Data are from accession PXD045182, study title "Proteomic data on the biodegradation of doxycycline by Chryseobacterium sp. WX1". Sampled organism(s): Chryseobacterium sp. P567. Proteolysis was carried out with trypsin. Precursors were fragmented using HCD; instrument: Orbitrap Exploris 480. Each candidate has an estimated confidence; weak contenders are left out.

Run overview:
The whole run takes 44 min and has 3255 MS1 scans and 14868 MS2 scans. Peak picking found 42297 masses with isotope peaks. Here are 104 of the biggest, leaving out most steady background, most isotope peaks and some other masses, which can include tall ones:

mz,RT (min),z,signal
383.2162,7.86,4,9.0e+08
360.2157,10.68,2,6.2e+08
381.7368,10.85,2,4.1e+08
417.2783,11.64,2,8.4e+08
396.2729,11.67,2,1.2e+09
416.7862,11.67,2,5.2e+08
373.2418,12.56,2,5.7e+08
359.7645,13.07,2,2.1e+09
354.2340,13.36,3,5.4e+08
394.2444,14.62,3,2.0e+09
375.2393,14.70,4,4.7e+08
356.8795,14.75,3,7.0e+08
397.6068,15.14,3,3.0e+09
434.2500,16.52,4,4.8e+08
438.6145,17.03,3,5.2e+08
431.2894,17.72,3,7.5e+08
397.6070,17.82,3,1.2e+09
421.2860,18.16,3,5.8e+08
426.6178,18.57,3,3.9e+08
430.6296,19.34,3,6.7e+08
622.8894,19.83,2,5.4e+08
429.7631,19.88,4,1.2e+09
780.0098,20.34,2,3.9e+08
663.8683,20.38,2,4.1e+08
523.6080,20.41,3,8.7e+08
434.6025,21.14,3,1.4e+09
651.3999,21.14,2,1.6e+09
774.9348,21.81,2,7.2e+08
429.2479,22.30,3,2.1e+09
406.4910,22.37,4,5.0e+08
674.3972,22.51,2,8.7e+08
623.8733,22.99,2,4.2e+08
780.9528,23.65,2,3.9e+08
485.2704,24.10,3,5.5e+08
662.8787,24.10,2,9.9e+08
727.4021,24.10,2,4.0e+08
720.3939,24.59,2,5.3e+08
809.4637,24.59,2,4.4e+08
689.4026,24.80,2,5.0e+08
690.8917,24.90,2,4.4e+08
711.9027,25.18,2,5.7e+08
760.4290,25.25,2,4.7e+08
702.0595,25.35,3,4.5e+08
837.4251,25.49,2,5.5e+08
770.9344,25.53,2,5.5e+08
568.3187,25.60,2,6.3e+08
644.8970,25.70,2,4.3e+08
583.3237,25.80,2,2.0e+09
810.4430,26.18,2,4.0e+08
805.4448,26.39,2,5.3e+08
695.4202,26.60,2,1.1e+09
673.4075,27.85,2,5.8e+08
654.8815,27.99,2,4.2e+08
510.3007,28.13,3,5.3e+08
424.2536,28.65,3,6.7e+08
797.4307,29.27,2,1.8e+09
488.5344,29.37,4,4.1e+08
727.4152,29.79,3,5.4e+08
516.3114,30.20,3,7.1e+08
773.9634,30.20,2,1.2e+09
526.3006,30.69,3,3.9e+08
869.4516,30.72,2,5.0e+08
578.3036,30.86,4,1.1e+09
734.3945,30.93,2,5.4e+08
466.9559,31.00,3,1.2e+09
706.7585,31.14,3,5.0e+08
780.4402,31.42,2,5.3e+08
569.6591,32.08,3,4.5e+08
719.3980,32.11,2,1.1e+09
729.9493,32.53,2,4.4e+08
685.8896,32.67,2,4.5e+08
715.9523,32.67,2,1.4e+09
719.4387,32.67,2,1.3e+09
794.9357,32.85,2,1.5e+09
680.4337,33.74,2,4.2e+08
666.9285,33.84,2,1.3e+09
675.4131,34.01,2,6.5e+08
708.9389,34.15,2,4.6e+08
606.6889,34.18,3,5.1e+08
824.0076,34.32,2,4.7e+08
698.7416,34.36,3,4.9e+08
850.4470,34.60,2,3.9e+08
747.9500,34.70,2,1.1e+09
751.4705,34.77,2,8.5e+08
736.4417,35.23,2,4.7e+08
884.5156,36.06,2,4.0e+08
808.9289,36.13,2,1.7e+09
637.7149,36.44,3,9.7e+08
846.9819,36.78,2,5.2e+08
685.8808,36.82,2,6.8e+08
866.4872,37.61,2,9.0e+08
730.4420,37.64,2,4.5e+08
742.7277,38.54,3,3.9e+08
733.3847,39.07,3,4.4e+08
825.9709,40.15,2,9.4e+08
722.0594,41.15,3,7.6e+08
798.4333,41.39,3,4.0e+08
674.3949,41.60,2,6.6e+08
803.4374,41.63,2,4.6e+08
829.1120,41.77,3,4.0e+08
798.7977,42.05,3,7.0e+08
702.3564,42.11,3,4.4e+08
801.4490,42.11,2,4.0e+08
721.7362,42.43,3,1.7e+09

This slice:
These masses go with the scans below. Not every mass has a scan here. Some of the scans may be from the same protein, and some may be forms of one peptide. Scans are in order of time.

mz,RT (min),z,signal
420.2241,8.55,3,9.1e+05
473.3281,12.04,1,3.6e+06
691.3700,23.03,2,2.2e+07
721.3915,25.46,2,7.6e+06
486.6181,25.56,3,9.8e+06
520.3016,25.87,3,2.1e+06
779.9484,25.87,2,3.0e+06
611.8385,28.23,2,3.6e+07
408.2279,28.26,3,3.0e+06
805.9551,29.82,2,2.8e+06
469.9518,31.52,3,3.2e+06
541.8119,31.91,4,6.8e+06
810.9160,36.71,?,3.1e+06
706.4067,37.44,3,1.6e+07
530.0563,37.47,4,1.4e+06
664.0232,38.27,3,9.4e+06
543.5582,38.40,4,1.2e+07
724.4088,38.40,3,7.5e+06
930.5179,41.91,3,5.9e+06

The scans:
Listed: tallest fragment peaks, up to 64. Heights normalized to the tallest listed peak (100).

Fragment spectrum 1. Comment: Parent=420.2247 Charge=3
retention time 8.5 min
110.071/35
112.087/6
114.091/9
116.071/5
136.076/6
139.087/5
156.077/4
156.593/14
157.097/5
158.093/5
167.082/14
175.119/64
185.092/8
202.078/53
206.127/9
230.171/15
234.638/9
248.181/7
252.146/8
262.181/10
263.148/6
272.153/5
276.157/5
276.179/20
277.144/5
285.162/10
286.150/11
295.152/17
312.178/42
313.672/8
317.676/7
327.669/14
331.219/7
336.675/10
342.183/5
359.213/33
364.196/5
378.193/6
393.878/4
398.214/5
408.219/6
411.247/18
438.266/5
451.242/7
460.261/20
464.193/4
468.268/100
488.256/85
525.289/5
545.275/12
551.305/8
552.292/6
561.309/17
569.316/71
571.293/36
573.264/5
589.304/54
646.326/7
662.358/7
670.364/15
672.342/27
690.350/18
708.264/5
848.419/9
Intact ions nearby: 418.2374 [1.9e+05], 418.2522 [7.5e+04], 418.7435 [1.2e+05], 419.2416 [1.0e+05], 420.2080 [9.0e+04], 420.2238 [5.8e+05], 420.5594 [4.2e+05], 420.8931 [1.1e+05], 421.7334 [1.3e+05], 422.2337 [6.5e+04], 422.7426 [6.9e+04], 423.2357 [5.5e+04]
Likeliest peptide: [+229.1629]-EETTTGVHR
Conf.: very strong, 99%
From: Adenosylhomocysteinase (ahcY, A0A411DIU6, Chryseobacterium indologenes)
Fragment annotation: immonium H = 110.071, immonium R-NH3 = 112.087, y2++ = 156.593, GV internal = 157.097, y1-NH3+ = 158.093, y1+ = 175.119, y3++ = 206.127, cleaved tag = 230.171, y4++ = 234.638, y5-H2O++ = 276.157, y5++ = 285.162, y2-NH3+ = 295.152, y2+ = 312.178, a1+ = 331.219, b1+ = 359.213, y3+ = 411.247, y4-NH3+ = 451.242, a2+ = 460.261, y4+ = 468.268, b2+ = 488.256, y5-H2O+ = 551.305, y5-NH3+ = 552.292, a3+ = 561.309, y5+ = 569.316, b3-H2O+ = 571.293, b3+ = 589.304, a4+ = 662.358, y6+ = 670.364, b4-H2O+ = 672.342, b4+ = 690.350, b6+ = 848.419

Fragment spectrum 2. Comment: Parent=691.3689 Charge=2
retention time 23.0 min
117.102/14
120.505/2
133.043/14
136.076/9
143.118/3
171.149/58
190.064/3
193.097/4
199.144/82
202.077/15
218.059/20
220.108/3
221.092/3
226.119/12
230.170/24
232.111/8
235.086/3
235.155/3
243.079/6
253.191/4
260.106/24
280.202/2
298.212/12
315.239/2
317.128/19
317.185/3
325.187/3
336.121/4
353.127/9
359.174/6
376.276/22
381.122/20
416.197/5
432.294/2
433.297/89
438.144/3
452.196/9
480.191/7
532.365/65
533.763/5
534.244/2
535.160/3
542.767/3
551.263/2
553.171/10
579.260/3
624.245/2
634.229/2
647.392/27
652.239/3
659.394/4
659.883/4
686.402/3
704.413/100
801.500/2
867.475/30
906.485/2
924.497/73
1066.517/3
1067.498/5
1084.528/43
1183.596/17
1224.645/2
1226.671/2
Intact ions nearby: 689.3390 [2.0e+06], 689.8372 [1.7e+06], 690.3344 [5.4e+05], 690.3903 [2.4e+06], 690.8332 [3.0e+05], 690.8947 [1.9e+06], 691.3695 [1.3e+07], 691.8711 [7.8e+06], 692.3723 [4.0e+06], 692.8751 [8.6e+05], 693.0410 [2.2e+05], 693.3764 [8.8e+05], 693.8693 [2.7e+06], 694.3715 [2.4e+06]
Likeliest peptide: VVVC[+57.0215]GYGDVGK[+229.1629]
Conf.: very strong, 99%
From: Adenosylhomocysteinase (ahcY, A0A411DIU6, Chryseobacterium indologenes)
Fragment annotation: immonium C(cam) = 133.043, immonium Y = 136.076, a2+ = 171.149, C[+57.0215]G-CO internal = 190.064, GY-CO internal = 193.097, b2+ = 199.144, C[+57.0215]G internal = 218.059, GY internal = 221.092, cleaved tag = 230.170, VC[+57.0215]-CO internal = 232.111, VC[+57.0215] internal = 260.106, b3-H2O+ = 280.202, b3+ = 298.212, VC[+57.0215]G internal = 317.128, YGD internal = 336.121, VVC[+57.0215] internal = 359.174, y1+ = 376.276, C[+57.0215]GY internal = 381.122, VVC[+57.0215]G internal = 416.197, y2+ = 433.297, C[+57.0215]GYG internal = 438.144, VC[+57.0215]GY internal = 480.191, y3+ = 532.365, y8-H2O++ = 533.763, y8++ = 542.767, y4+ = 647.392, y5-H2O+ = 686.402, y5+ = 704.413, y6+ = 867.475, y7-H2O+ = 906.485, y7+ = 924.497, y8-H2O+ = 1066.517, y8-NH3+ = 1067.498, y8+ = 1084.528, y9+ = 1183.596

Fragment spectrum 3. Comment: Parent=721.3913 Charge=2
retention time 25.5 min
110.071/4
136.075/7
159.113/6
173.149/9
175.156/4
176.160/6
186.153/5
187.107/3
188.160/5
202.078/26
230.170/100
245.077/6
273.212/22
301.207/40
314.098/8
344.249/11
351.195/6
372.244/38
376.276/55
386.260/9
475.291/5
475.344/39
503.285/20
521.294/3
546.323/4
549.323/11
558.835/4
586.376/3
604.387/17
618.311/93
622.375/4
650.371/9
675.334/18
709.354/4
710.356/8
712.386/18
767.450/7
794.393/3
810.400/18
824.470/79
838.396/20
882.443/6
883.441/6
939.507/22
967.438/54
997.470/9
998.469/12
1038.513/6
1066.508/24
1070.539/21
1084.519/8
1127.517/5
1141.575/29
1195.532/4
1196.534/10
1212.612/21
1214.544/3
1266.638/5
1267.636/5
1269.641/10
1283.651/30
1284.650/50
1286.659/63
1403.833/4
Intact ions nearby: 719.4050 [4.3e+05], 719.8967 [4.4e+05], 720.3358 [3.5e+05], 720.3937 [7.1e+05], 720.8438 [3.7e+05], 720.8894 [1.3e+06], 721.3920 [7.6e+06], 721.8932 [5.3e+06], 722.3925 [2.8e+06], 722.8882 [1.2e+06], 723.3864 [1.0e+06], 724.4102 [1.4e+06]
Likeliest peptide: [+229.1629]-AAMDGYEVK[+229.1629]
Conf.: very strong, 99%
From: Adenosylhomocysteinase (ahcY, A0A411DIU6, Chryseobacterium indologenes)
Fragment annotation: immonium Y = 136.075, cleaved tag = 230.170, a1+ = 273.212, b1+ = 301.207, a2+ = 344.249, b2+ = 372.244, y1+ = 376.276, a3+ = 475.291, y2+ = 475.344, b3+ = 503.285, y3-H2O+ = 586.376, y3+ = 604.387, b4+ = 618.311, b5+ = 675.334, precursor-H2O++ = 712.386, y4+ = 767.450, a6+ = 810.400, y5+ = 824.470, b6+ = 838.396, b7+ = 967.438, a8+ = 1038.513, b8+ = 1066.508, y7+ = 1070.539, y8+ = 1141.575

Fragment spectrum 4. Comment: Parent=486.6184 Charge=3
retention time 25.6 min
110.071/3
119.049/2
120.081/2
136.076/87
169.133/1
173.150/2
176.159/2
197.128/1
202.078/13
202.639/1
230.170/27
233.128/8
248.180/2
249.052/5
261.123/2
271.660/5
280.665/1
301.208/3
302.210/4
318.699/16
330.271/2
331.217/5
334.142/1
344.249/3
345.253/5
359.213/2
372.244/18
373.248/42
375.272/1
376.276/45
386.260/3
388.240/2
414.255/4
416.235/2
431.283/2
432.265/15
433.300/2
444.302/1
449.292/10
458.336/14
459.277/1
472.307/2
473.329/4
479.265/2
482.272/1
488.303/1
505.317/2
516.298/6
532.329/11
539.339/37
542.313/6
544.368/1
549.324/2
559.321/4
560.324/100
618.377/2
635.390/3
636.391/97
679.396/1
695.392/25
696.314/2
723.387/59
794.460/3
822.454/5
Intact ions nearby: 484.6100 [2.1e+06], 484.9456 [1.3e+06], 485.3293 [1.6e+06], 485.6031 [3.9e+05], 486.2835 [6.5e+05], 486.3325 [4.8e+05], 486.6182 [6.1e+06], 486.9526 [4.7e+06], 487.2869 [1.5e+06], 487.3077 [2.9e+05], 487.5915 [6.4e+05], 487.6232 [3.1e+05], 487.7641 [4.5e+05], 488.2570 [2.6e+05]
Likeliest peptide: [+229.1629]-TTQYVPYK[+229.1629]
Conf.: very strong, 99%
From: Adenosylhomocysteinase (ahcY, A0A411DIU6, Chryseobacterium indologenes)
Fragment annotation: immonium Y = 136.076, VP-CO internal = 169.133, VP internal = 197.128, cleaved tag = 230.170, PY-CO internal = 233.128, PY internal = 261.123, y3++ = 318.699, b1+ = 331.217, y1+ = 376.276, b2-H2O+ = 414.255, b2+ = 432.265, a3+ = 532.329, y2+ = 539.339, b3-H2O+ = 542.313, b3+ = 560.324, y3-H2O+ = 618.377, y3+ = 636.391, a4+ = 695.392, b4+ = 723.387, a5+ = 794.460, b5+ = 822.454

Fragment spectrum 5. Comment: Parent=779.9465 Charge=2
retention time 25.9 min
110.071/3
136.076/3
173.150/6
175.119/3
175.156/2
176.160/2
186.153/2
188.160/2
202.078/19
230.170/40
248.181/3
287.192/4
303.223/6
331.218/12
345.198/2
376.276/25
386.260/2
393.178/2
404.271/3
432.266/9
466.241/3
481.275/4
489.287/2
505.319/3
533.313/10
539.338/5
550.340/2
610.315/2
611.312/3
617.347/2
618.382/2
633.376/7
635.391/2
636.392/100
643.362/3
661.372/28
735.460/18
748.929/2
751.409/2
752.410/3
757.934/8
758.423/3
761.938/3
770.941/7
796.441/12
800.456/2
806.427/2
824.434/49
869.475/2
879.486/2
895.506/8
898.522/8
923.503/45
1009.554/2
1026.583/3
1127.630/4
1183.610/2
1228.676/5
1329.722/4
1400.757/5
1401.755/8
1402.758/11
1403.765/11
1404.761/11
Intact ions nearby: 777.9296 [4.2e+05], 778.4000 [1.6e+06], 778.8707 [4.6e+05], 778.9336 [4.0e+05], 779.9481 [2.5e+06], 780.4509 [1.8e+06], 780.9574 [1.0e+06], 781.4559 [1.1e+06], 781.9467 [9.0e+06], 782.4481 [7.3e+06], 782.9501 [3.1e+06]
Compared with scan 4, the neutral mass is about 101.05 Da heavier. Shared peaks include scan 4's b1+, b2+, y1+, y2+ and y3+. Moved by the same mass: that scan's b3+ to 661.372 (b4+ here), b4+ to 824.434 (b5+ here), b5+ to 923.503 (b6+ here).
Likeliest peptide: [+229.1629]-TTTQYVPYK[+229.1629]
Conf.: very strong, 99%
From: Adenosylhomocysteinase (ahcY, A0A411DIU6, Chryseobacterium indologenes)
Fragment annotation: immonium Y = 136.076, cleaved tag = 230.170, a1+ = 303.223, b1+ = 331.218, y1+ = 376.276, TQY internal = 393.178, a2+ = 404.271, b2+ = 432.266, a3+ = 505.319, b3+ = 533.313, y2+ = 539.338, y3-H2O+ = 618.382, a4+ = 633.376, y3+ = 636.392, b4-H2O+ = 643.362, b4+ = 661.372, y4+ = 735.460, precursor-H2O++ = 770.941, a5+ = 796.441, b5-H2O+ = 806.427, b5+ = 824.434, a6+ = 895.506, y5+ = 898.522, b6+ = 923.503, y6-NH3+ = 1009.554, y6+ = 1026.583, y7+ = 1127.630, b8+ = 1183.610, y8+ = 1228.676

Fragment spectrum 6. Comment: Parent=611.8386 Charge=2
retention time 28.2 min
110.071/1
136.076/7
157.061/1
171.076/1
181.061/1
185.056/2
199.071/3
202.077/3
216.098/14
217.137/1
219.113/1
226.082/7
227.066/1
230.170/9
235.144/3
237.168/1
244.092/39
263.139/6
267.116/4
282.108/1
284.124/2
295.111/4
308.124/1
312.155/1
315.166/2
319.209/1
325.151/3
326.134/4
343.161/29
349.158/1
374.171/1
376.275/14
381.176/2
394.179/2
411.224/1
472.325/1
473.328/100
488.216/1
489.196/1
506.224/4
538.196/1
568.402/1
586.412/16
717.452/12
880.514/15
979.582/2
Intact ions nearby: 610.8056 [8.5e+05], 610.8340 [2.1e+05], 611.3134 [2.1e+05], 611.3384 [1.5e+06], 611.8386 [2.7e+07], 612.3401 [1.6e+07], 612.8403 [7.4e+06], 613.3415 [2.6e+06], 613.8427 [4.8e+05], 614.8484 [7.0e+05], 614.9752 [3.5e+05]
Likeliest peptide: NEVYMLPK[+229.1629]
Conf.: very strong, 99%
From: Adenosylhomocysteinase (ahcY, A0A411DIU6, Chryseobacterium indologenes)
Fragment annotation: immonium Y = 136.076, a2+ = 216.098, b2-H2O+ = 226.082, b2-NH3+ = 227.066, cleaved tag = 230.170, VY-CO internal = 235.144, b2+ = 244.092, VY internal = 263.139, YM-CO internal = 267.116, YM internal = 295.111, a3+ = 315.166, b3-H2O+ = 325.151, b3-NH3+ = 326.134, b3+ = 343.161, y1+ = 376.275, VYM internal = 394.179, y2+ = 473.328, b4-H2O+ = 488.216, b4-NH3+ = 489.196, b4+ = 506.224, y3-H2O+ = 568.402, y3+ = 586.412, y4+ = 717.452, y5+ = 880.514, y6+ = 979.582

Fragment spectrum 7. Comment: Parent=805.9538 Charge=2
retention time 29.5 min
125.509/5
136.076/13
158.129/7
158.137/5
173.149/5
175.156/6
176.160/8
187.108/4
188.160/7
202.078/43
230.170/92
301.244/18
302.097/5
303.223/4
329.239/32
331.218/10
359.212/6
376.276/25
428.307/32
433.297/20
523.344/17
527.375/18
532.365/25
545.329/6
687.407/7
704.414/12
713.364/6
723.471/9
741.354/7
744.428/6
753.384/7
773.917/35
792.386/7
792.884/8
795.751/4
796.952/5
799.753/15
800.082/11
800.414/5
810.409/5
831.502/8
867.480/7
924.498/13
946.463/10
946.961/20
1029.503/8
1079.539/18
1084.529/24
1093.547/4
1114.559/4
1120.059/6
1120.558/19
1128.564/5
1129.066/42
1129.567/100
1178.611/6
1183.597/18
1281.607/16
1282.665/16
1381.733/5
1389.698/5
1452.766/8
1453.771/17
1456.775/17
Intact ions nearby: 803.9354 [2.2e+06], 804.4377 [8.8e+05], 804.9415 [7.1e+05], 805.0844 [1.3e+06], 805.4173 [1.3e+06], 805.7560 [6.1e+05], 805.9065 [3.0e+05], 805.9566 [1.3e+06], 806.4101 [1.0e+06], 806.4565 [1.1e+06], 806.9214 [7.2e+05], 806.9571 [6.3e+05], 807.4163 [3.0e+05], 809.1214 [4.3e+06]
Compared with scan 2, this peptide measures about 229.17 Da heavier. Shared peaks include that scan's y1+, y2+, y3+, y5+, y6+, y7+, y8+ and y9+. Moved by the same mass: that scan's b2+ to 428.307, b3+ to 527.375.
Likeliest peptide: [+229.1629]-VVVC[+57.0215]GYGDVGK[+229.1629]
Conf.: very strong, 99%
From: Adenosylhomocysteinase (ahcY, A0A411DIU6, Chryseobacterium indologenes)
Fragment annotation: immonium Y = 136.076, cleaved tag = 230.170, a1+ = 301.244, b1+ = 329.239, y1+ = 376.276, b2+ = 428.307, y2+ = 433.297, b3+ = 527.375, y3+ = 532.365, b4+ = 687.407, y5+ = 704.414, b5+ = 744.428, precursor-H2O++ = 796.952, y6+ = 867.480, y7+ = 924.498, b8+ = 1079.539, y8+ = 1084.529, b9+ = 1178.611, y9+ = 1183.597, y10+ = 1282.665

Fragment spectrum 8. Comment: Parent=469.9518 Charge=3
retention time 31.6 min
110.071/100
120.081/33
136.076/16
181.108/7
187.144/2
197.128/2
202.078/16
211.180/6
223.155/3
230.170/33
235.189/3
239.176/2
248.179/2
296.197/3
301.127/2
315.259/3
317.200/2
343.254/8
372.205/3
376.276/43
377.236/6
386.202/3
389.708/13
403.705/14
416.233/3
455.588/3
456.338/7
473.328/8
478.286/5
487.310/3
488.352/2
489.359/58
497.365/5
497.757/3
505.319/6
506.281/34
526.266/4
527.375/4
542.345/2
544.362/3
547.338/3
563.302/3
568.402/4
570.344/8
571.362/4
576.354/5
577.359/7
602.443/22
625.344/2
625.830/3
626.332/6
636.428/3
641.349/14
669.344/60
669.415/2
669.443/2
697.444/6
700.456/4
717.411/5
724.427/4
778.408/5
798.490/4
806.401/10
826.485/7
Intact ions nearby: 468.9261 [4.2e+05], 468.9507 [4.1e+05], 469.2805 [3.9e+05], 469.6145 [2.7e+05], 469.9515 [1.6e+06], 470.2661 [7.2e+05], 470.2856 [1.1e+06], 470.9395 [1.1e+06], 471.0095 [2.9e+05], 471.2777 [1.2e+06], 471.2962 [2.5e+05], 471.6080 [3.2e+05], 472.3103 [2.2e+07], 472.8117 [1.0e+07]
Likeliest peptide: [+229.1629]-FEYHILK[+229.1629]
Conf.: strong, 85%
From: Alpha/beta hydrolase (EU348_19015, A0A411DS18, Chryseobacterium indologenes)
Fragment annotation: immonium H = 110.071, immonium F = 120.081, immonium Y = 136.076, cleaved tag = 230.170, YH internal = 301.127, y1+ = 376.276, b1+ = 377.236, b4++ = 403.705, a2+ = 478.286, y2+ = 489.359, b2+ = 506.281, y3+ = 602.443, a3+ = 641.349, b3+ = 669.344, a4+ = 778.408, b4+ = 806.401

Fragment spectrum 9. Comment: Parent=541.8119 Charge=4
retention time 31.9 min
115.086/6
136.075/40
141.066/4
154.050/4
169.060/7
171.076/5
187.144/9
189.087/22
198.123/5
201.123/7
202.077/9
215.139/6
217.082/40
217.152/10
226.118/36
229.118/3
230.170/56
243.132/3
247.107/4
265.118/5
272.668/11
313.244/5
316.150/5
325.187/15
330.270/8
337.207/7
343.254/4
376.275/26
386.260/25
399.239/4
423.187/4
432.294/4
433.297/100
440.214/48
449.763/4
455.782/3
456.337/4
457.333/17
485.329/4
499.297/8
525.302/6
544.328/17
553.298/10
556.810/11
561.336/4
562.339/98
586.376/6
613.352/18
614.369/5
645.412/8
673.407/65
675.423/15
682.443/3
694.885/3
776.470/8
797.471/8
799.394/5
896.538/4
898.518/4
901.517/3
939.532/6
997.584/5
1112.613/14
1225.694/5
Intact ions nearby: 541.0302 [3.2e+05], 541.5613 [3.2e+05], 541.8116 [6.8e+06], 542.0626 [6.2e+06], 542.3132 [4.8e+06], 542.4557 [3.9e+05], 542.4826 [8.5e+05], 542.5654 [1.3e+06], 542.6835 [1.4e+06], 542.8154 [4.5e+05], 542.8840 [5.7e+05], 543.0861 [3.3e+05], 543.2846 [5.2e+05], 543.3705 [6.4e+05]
Likeliest peptide: SEVK[+229.1629]PQVDIYTIEGK[+229.1629]
Conf.: very strong, 99%
From: Adenosylhomocysteinase (ahcY, A0A411DIU6, Chryseobacterium indologenes)
Fragment annotation: immonium Y = 136.075, TI-CO internal = 187.144, a2+ = 189.087, PQ-CO internal = 198.123, EV-CO internal = 201.123, TI internal = 215.139, b2+ = 217.082, y2++ = 217.152, PQ internal = 226.118, EV internal = 229.118, cleaved tag = 230.170, IE internal = 243.132, YT-H2O internal = 247.107, YT internal = 265.118, y3-H2O++ = 272.668, b3+ = 316.150, PQV internal = 325.187, b4++ = 337.207, y1+ = 376.275, y2+ = 433.297, PQVD internal = 440.214, b6++ = 449.763, VK[+229.1629] internal = 457.333, b7++ = 499.297, y3-H2O+ = 544.328, PQVDI internal = 553.298, b8++ = 556.810, y3+ = 562.339, EVK[+229.1629] internal = 586.376, b9++ = 613.352, a4+ = 645.412, b4+ = 673.407, y4+ = 675.423, VK[+229.1629]PQ internal = 682.443, b10++ = 694.885, y5+ = 776.470, b6+ = 898.518, y6+ = 939.532, b7+ = 997.584, b8+ = 1112.613, b9+ = 1225.694

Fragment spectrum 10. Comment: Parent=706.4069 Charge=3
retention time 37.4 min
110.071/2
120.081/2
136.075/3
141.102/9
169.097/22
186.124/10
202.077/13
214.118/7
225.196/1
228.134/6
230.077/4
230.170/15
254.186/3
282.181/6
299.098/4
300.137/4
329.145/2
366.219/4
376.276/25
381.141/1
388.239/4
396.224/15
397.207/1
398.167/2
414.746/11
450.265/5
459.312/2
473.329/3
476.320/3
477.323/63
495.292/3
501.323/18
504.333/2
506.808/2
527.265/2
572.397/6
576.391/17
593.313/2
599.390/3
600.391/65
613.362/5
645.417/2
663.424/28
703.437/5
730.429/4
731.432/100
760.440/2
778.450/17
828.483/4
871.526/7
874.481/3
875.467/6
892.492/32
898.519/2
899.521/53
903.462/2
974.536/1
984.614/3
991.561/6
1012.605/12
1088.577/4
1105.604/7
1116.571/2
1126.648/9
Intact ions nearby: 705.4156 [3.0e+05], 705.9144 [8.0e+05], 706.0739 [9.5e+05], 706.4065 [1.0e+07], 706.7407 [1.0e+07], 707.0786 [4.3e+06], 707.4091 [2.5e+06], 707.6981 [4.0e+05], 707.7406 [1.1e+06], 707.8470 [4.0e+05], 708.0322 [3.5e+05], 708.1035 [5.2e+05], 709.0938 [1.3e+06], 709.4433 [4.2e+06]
Likeliest peptide: [+229.1629]-GTLVMPAINVNDSVTK[+229.1629]
Conf.: very strong, 99%
From: Adenosylhomocysteinase (ahcY, A0A411DIU6, Chryseobacterium indologenes)
Fragment annotation: PA-CO internal = 141.102, PA internal = 169.097, NV-CO internal = 186.124, NV internal = 214.118, IN internal = 228.134, ND internal = 230.077, cleaved tag = 230.170, PAI internal = 282.181, MPA internal = 300.137, VND internal = 329.145, y1+ = 376.276, b2+ = 388.239, PAIN internal = 396.224, y2-H2O+ = 459.312, a3+ = 473.329, y2+ = 477.323, PAINV internal = 495.292, b3+ = 501.323, a4+ = 572.397, y3+ = 576.391, b4+ = 600.391, y4-H2O+ = 645.417, y4+ = 663.424, a5+ = 703.437, b5+ = 731.432, y5-H2O+ = 760.440, y5+ = 778.450, b6+ = 828.483, a7+ = 871.526, y6-H2O+ = 874.481, y6-NH3+ = 875.467, y6+ = 892.492, b7+ = 899.521, y7-NH3+ = 974.536, a8+ = 984.614, y7+ = 991.561, b8+ = 1012.605, y8-NH3+ = 1088.577, y8+ = 1105.604, b9+ = 1126.648

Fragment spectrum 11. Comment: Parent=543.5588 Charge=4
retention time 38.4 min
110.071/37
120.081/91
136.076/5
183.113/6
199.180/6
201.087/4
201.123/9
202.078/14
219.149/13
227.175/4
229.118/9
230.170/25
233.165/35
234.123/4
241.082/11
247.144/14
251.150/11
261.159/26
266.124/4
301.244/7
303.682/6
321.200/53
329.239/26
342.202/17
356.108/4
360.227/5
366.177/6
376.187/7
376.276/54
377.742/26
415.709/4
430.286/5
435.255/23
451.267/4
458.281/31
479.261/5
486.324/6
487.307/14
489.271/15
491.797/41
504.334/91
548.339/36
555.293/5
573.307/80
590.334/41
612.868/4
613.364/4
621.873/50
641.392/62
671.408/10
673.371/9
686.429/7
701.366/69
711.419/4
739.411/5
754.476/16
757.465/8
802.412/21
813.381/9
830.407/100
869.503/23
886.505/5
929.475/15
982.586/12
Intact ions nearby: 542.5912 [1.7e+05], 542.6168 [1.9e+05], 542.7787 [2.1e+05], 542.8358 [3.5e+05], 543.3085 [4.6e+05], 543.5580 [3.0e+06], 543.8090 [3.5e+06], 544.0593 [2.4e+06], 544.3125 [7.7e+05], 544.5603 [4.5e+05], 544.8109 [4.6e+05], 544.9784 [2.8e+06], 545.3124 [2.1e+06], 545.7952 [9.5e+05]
Likeliest peptide: [+229.1629]-VEDQEVFLLDLHQK[+229.1629]
Conf.: very strong, 99%
From: Aminodeoxychorismate lyase (EU348_13815, A0A411DPG5, Chryseobacterium indologenes)
Fragment annotation: immonium H = 110.071, immonium F = 120.081, LL-CO internal = 199.180, EV-CO internal = 201.123, VF-CO internal = 219.149, LL internal = 227.175, EV internal = 229.118, cleaved tag = 230.170, FL-CO internal = 233.165, VF internal = 247.144, LH internal = 251.150, FL internal = 261.159, HQ internal = 266.124, a1+ = 301.244, y3++ = 321.200, b1+ = 329.239, LLD internal = 342.202, VFL internal = 360.227, DLH internal = 366.177, EVF internal = 376.187, y1+ = 376.276, y4++ = 377.742, a2+ = 430.286, y5++ = 435.255, b2+ = 458.281, LDLH internal = 479.261, y2-H2O+ = 486.324, y2-NH3+ = 487.307, EVFL internal = 489.271, y6++ = 491.797, y2+ = 504.334, y7++ = 548.339, b3-H2O+ = 555.293, b3+ = 573.307, y8-H2O++ = 612.868, y8-NH3++ = 613.364, y8++ = 621.873, y3+ = 641.392, y9++ = 671.408, a4+ = 673.371, b4+ = 701.366, y4+ = 754.476, a5+ = 802.412, b5-NH3+ = 813.381, b5+ = 830.407, y5+ = 869.503, b6+ = 929.475, y6+ = 982.586

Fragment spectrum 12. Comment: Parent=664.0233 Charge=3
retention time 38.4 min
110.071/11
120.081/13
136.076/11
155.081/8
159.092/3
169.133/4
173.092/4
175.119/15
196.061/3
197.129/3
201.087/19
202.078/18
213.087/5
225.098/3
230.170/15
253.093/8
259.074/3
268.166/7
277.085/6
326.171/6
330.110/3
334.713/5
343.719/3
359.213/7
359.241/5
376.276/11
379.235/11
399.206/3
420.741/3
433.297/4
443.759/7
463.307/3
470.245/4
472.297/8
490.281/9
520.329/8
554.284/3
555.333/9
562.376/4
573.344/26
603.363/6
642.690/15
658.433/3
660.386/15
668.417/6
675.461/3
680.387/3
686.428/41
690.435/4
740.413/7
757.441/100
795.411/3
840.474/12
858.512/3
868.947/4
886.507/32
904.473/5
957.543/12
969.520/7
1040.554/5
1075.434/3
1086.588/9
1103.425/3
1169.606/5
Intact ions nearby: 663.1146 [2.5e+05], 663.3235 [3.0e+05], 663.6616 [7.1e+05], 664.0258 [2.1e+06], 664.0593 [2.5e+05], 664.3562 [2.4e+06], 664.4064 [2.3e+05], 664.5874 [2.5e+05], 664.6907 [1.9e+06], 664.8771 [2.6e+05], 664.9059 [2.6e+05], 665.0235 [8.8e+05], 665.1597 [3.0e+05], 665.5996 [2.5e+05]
Likeliest peptide: [+229.1629]-EITLAEAEM[+15.9949]PGLMAIR
Conf.: very strong, 99%
From: Adenosylhomocysteinase (ahcY, A0A411DIU6, Chryseobacterium indologenes)
Fragment annotation: PG internal = 155.081, AE-CO internal = 173.092, y1+ = 175.119, AE internal = 201.087, cleaved tag = 230.170, EM[+15.9949]-H2O internal = 259.074, PGL internal = 268.166, EM[+15.9949] internal = 277.085, b1+ = 359.213, y3+ = 359.241, PGLM internal = 399.206, PGLMA internal = 470.245, b2+ = 472.297, y4+ = 490.281, b3-H2O+ = 555.333, b3+ = 573.344, y5+ = 603.363, precursor-CH4SO+++ = 642.690, a4+ = 658.433, y6+ = 660.386, b4-H2O+ = 668.417, b4+ = 686.428, y7-NH3+ = 740.413, y7+ = 757.441, y8-CH4SO+ = 840.474, a6+ = 858.512, b6+ = 886.507, y8+ = 904.473, b7+ = 957.543, y9-CH4SO+ = 969.520, y10-CH4SO+ = 1040.554, b8+ = 1086.588

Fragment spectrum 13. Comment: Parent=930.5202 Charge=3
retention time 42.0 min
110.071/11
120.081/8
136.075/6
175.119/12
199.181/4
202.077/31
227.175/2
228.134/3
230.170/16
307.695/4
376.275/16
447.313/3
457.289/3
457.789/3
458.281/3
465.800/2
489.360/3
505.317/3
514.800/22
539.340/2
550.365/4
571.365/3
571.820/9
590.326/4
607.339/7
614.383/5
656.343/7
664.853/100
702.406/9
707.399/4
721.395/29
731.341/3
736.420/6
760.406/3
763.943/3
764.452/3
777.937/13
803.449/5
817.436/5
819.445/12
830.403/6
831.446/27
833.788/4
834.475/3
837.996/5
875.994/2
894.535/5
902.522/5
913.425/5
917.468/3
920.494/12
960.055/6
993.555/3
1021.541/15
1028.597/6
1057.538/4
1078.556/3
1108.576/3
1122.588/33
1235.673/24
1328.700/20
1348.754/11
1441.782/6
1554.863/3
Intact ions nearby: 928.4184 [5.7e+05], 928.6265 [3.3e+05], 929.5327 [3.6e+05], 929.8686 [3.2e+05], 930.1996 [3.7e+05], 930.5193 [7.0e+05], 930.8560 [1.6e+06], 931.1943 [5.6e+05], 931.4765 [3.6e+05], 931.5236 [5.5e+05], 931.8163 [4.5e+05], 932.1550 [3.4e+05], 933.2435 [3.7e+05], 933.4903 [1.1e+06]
Likeliest peptide: [+229.1629]-RLDTVVDNADIIITTTGNFNIVR
Conf.: very strong, 99%
From: Adenosylhomocysteinase (ahcY, A0A411DIU6, Chryseobacterium indologenes)
Fragment annotation: immonium F = 120.081, y1+ = 175.119, II-CO internal = 199.181, II internal = 227.175, NI internal = 228.134, cleaved tag = 230.170, b3++ = 307.695, b6++ = 457.289, b6++ iso1 = 457.789, b7++ = 514.800, b8++ = 571.820, b9++ = 607.339, b3+ = 614.383, b10-NH3++ = 656.343, b10++ = 664.853, b11++ = 721.395, b12++ = 777.937, y7+ = 819.445, b13++ = 834.475, b14-H2O++ = 875.994, y8+ = 920.494, y9+ = 1021.541, b7+ = 1028.597, y10+ = 1122.588, y11+ = 1235.673, b10+ = 1328.700, y12+ = 1348.754, b11+ = 1441.782, b12+ = 1554.863

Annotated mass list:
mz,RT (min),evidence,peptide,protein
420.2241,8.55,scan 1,[+229.1629]-EETTTGVHR,ahcY
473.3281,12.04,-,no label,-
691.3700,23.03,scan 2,VVVC[+57.0215]GYGDVGK[+229.1629],ahcY
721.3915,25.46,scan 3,[+229.1629]-AAMDGYEVK[+229.1629],ahcY
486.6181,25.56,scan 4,[+229.1629]-TTQYVPYK[+229.1629],ahcY
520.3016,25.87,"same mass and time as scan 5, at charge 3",[+229.1629]-TTTQYVPYK[+229.1629],ahcY
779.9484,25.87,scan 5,[+229.1629]-TTTQYVPYK[+229.1629],ahcY
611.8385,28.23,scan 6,NEVYMLPK[+229.1629],ahcY
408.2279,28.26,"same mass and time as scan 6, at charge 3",NEVYMLPK[+229.1629],ahcY
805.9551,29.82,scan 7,[+229.1629]-VVVC[+57.0215]GYGDVGK[+229.1629],ahcY
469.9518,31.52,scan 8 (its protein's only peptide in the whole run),[+229.1629]-FEYHILK[+229.1629],Alpha/beta hydrolase (A0A411DS18) (rests on one peptide)
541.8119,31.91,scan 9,SEVK[+229.1629]PQVDIYTIEGK[+229.1629],ahcY
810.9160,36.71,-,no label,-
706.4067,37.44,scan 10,[+229.1629]-GTLVMPAINVNDSVTK[+229.1629],ahcY
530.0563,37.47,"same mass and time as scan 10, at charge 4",[+229.1629]-GTLVMPAINVNDSVTK[+229.1629],ahcY
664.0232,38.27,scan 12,[+229.1629]-EITLAEAEM[+15.9949]PGLMAIR,ahcY
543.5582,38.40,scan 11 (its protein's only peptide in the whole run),[+229.1629]-VEDQEVFLLDLHQK[+229.1629],Aminodeoxychorismate lyase (A0A411DPG5) (rests on one peptide)
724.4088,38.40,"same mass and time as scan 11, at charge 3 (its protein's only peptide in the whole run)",[+229.1629]-VEDQEVFLLDLHQK[+229.1629],Aminodeoxychorismate lyase (A0A411DPG5) (rests on one peptide)
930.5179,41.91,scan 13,[+229.1629]-RLDTVVDNADIIITTTGNFNIVR,ahcY

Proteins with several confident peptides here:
- Scans 1, 2, 3, 4, 5, 6, 7, 9, 10, 12 and 13: 10 peptides of Adenosylhomocysteinase (ahcY, A0A411DIU6, Chryseobacterium indologenes). These scans cover residues 3-11, 24-39, 160-168, 176-191, 221-231, 257-288, 325-339 and 386-393 of its 437 residues.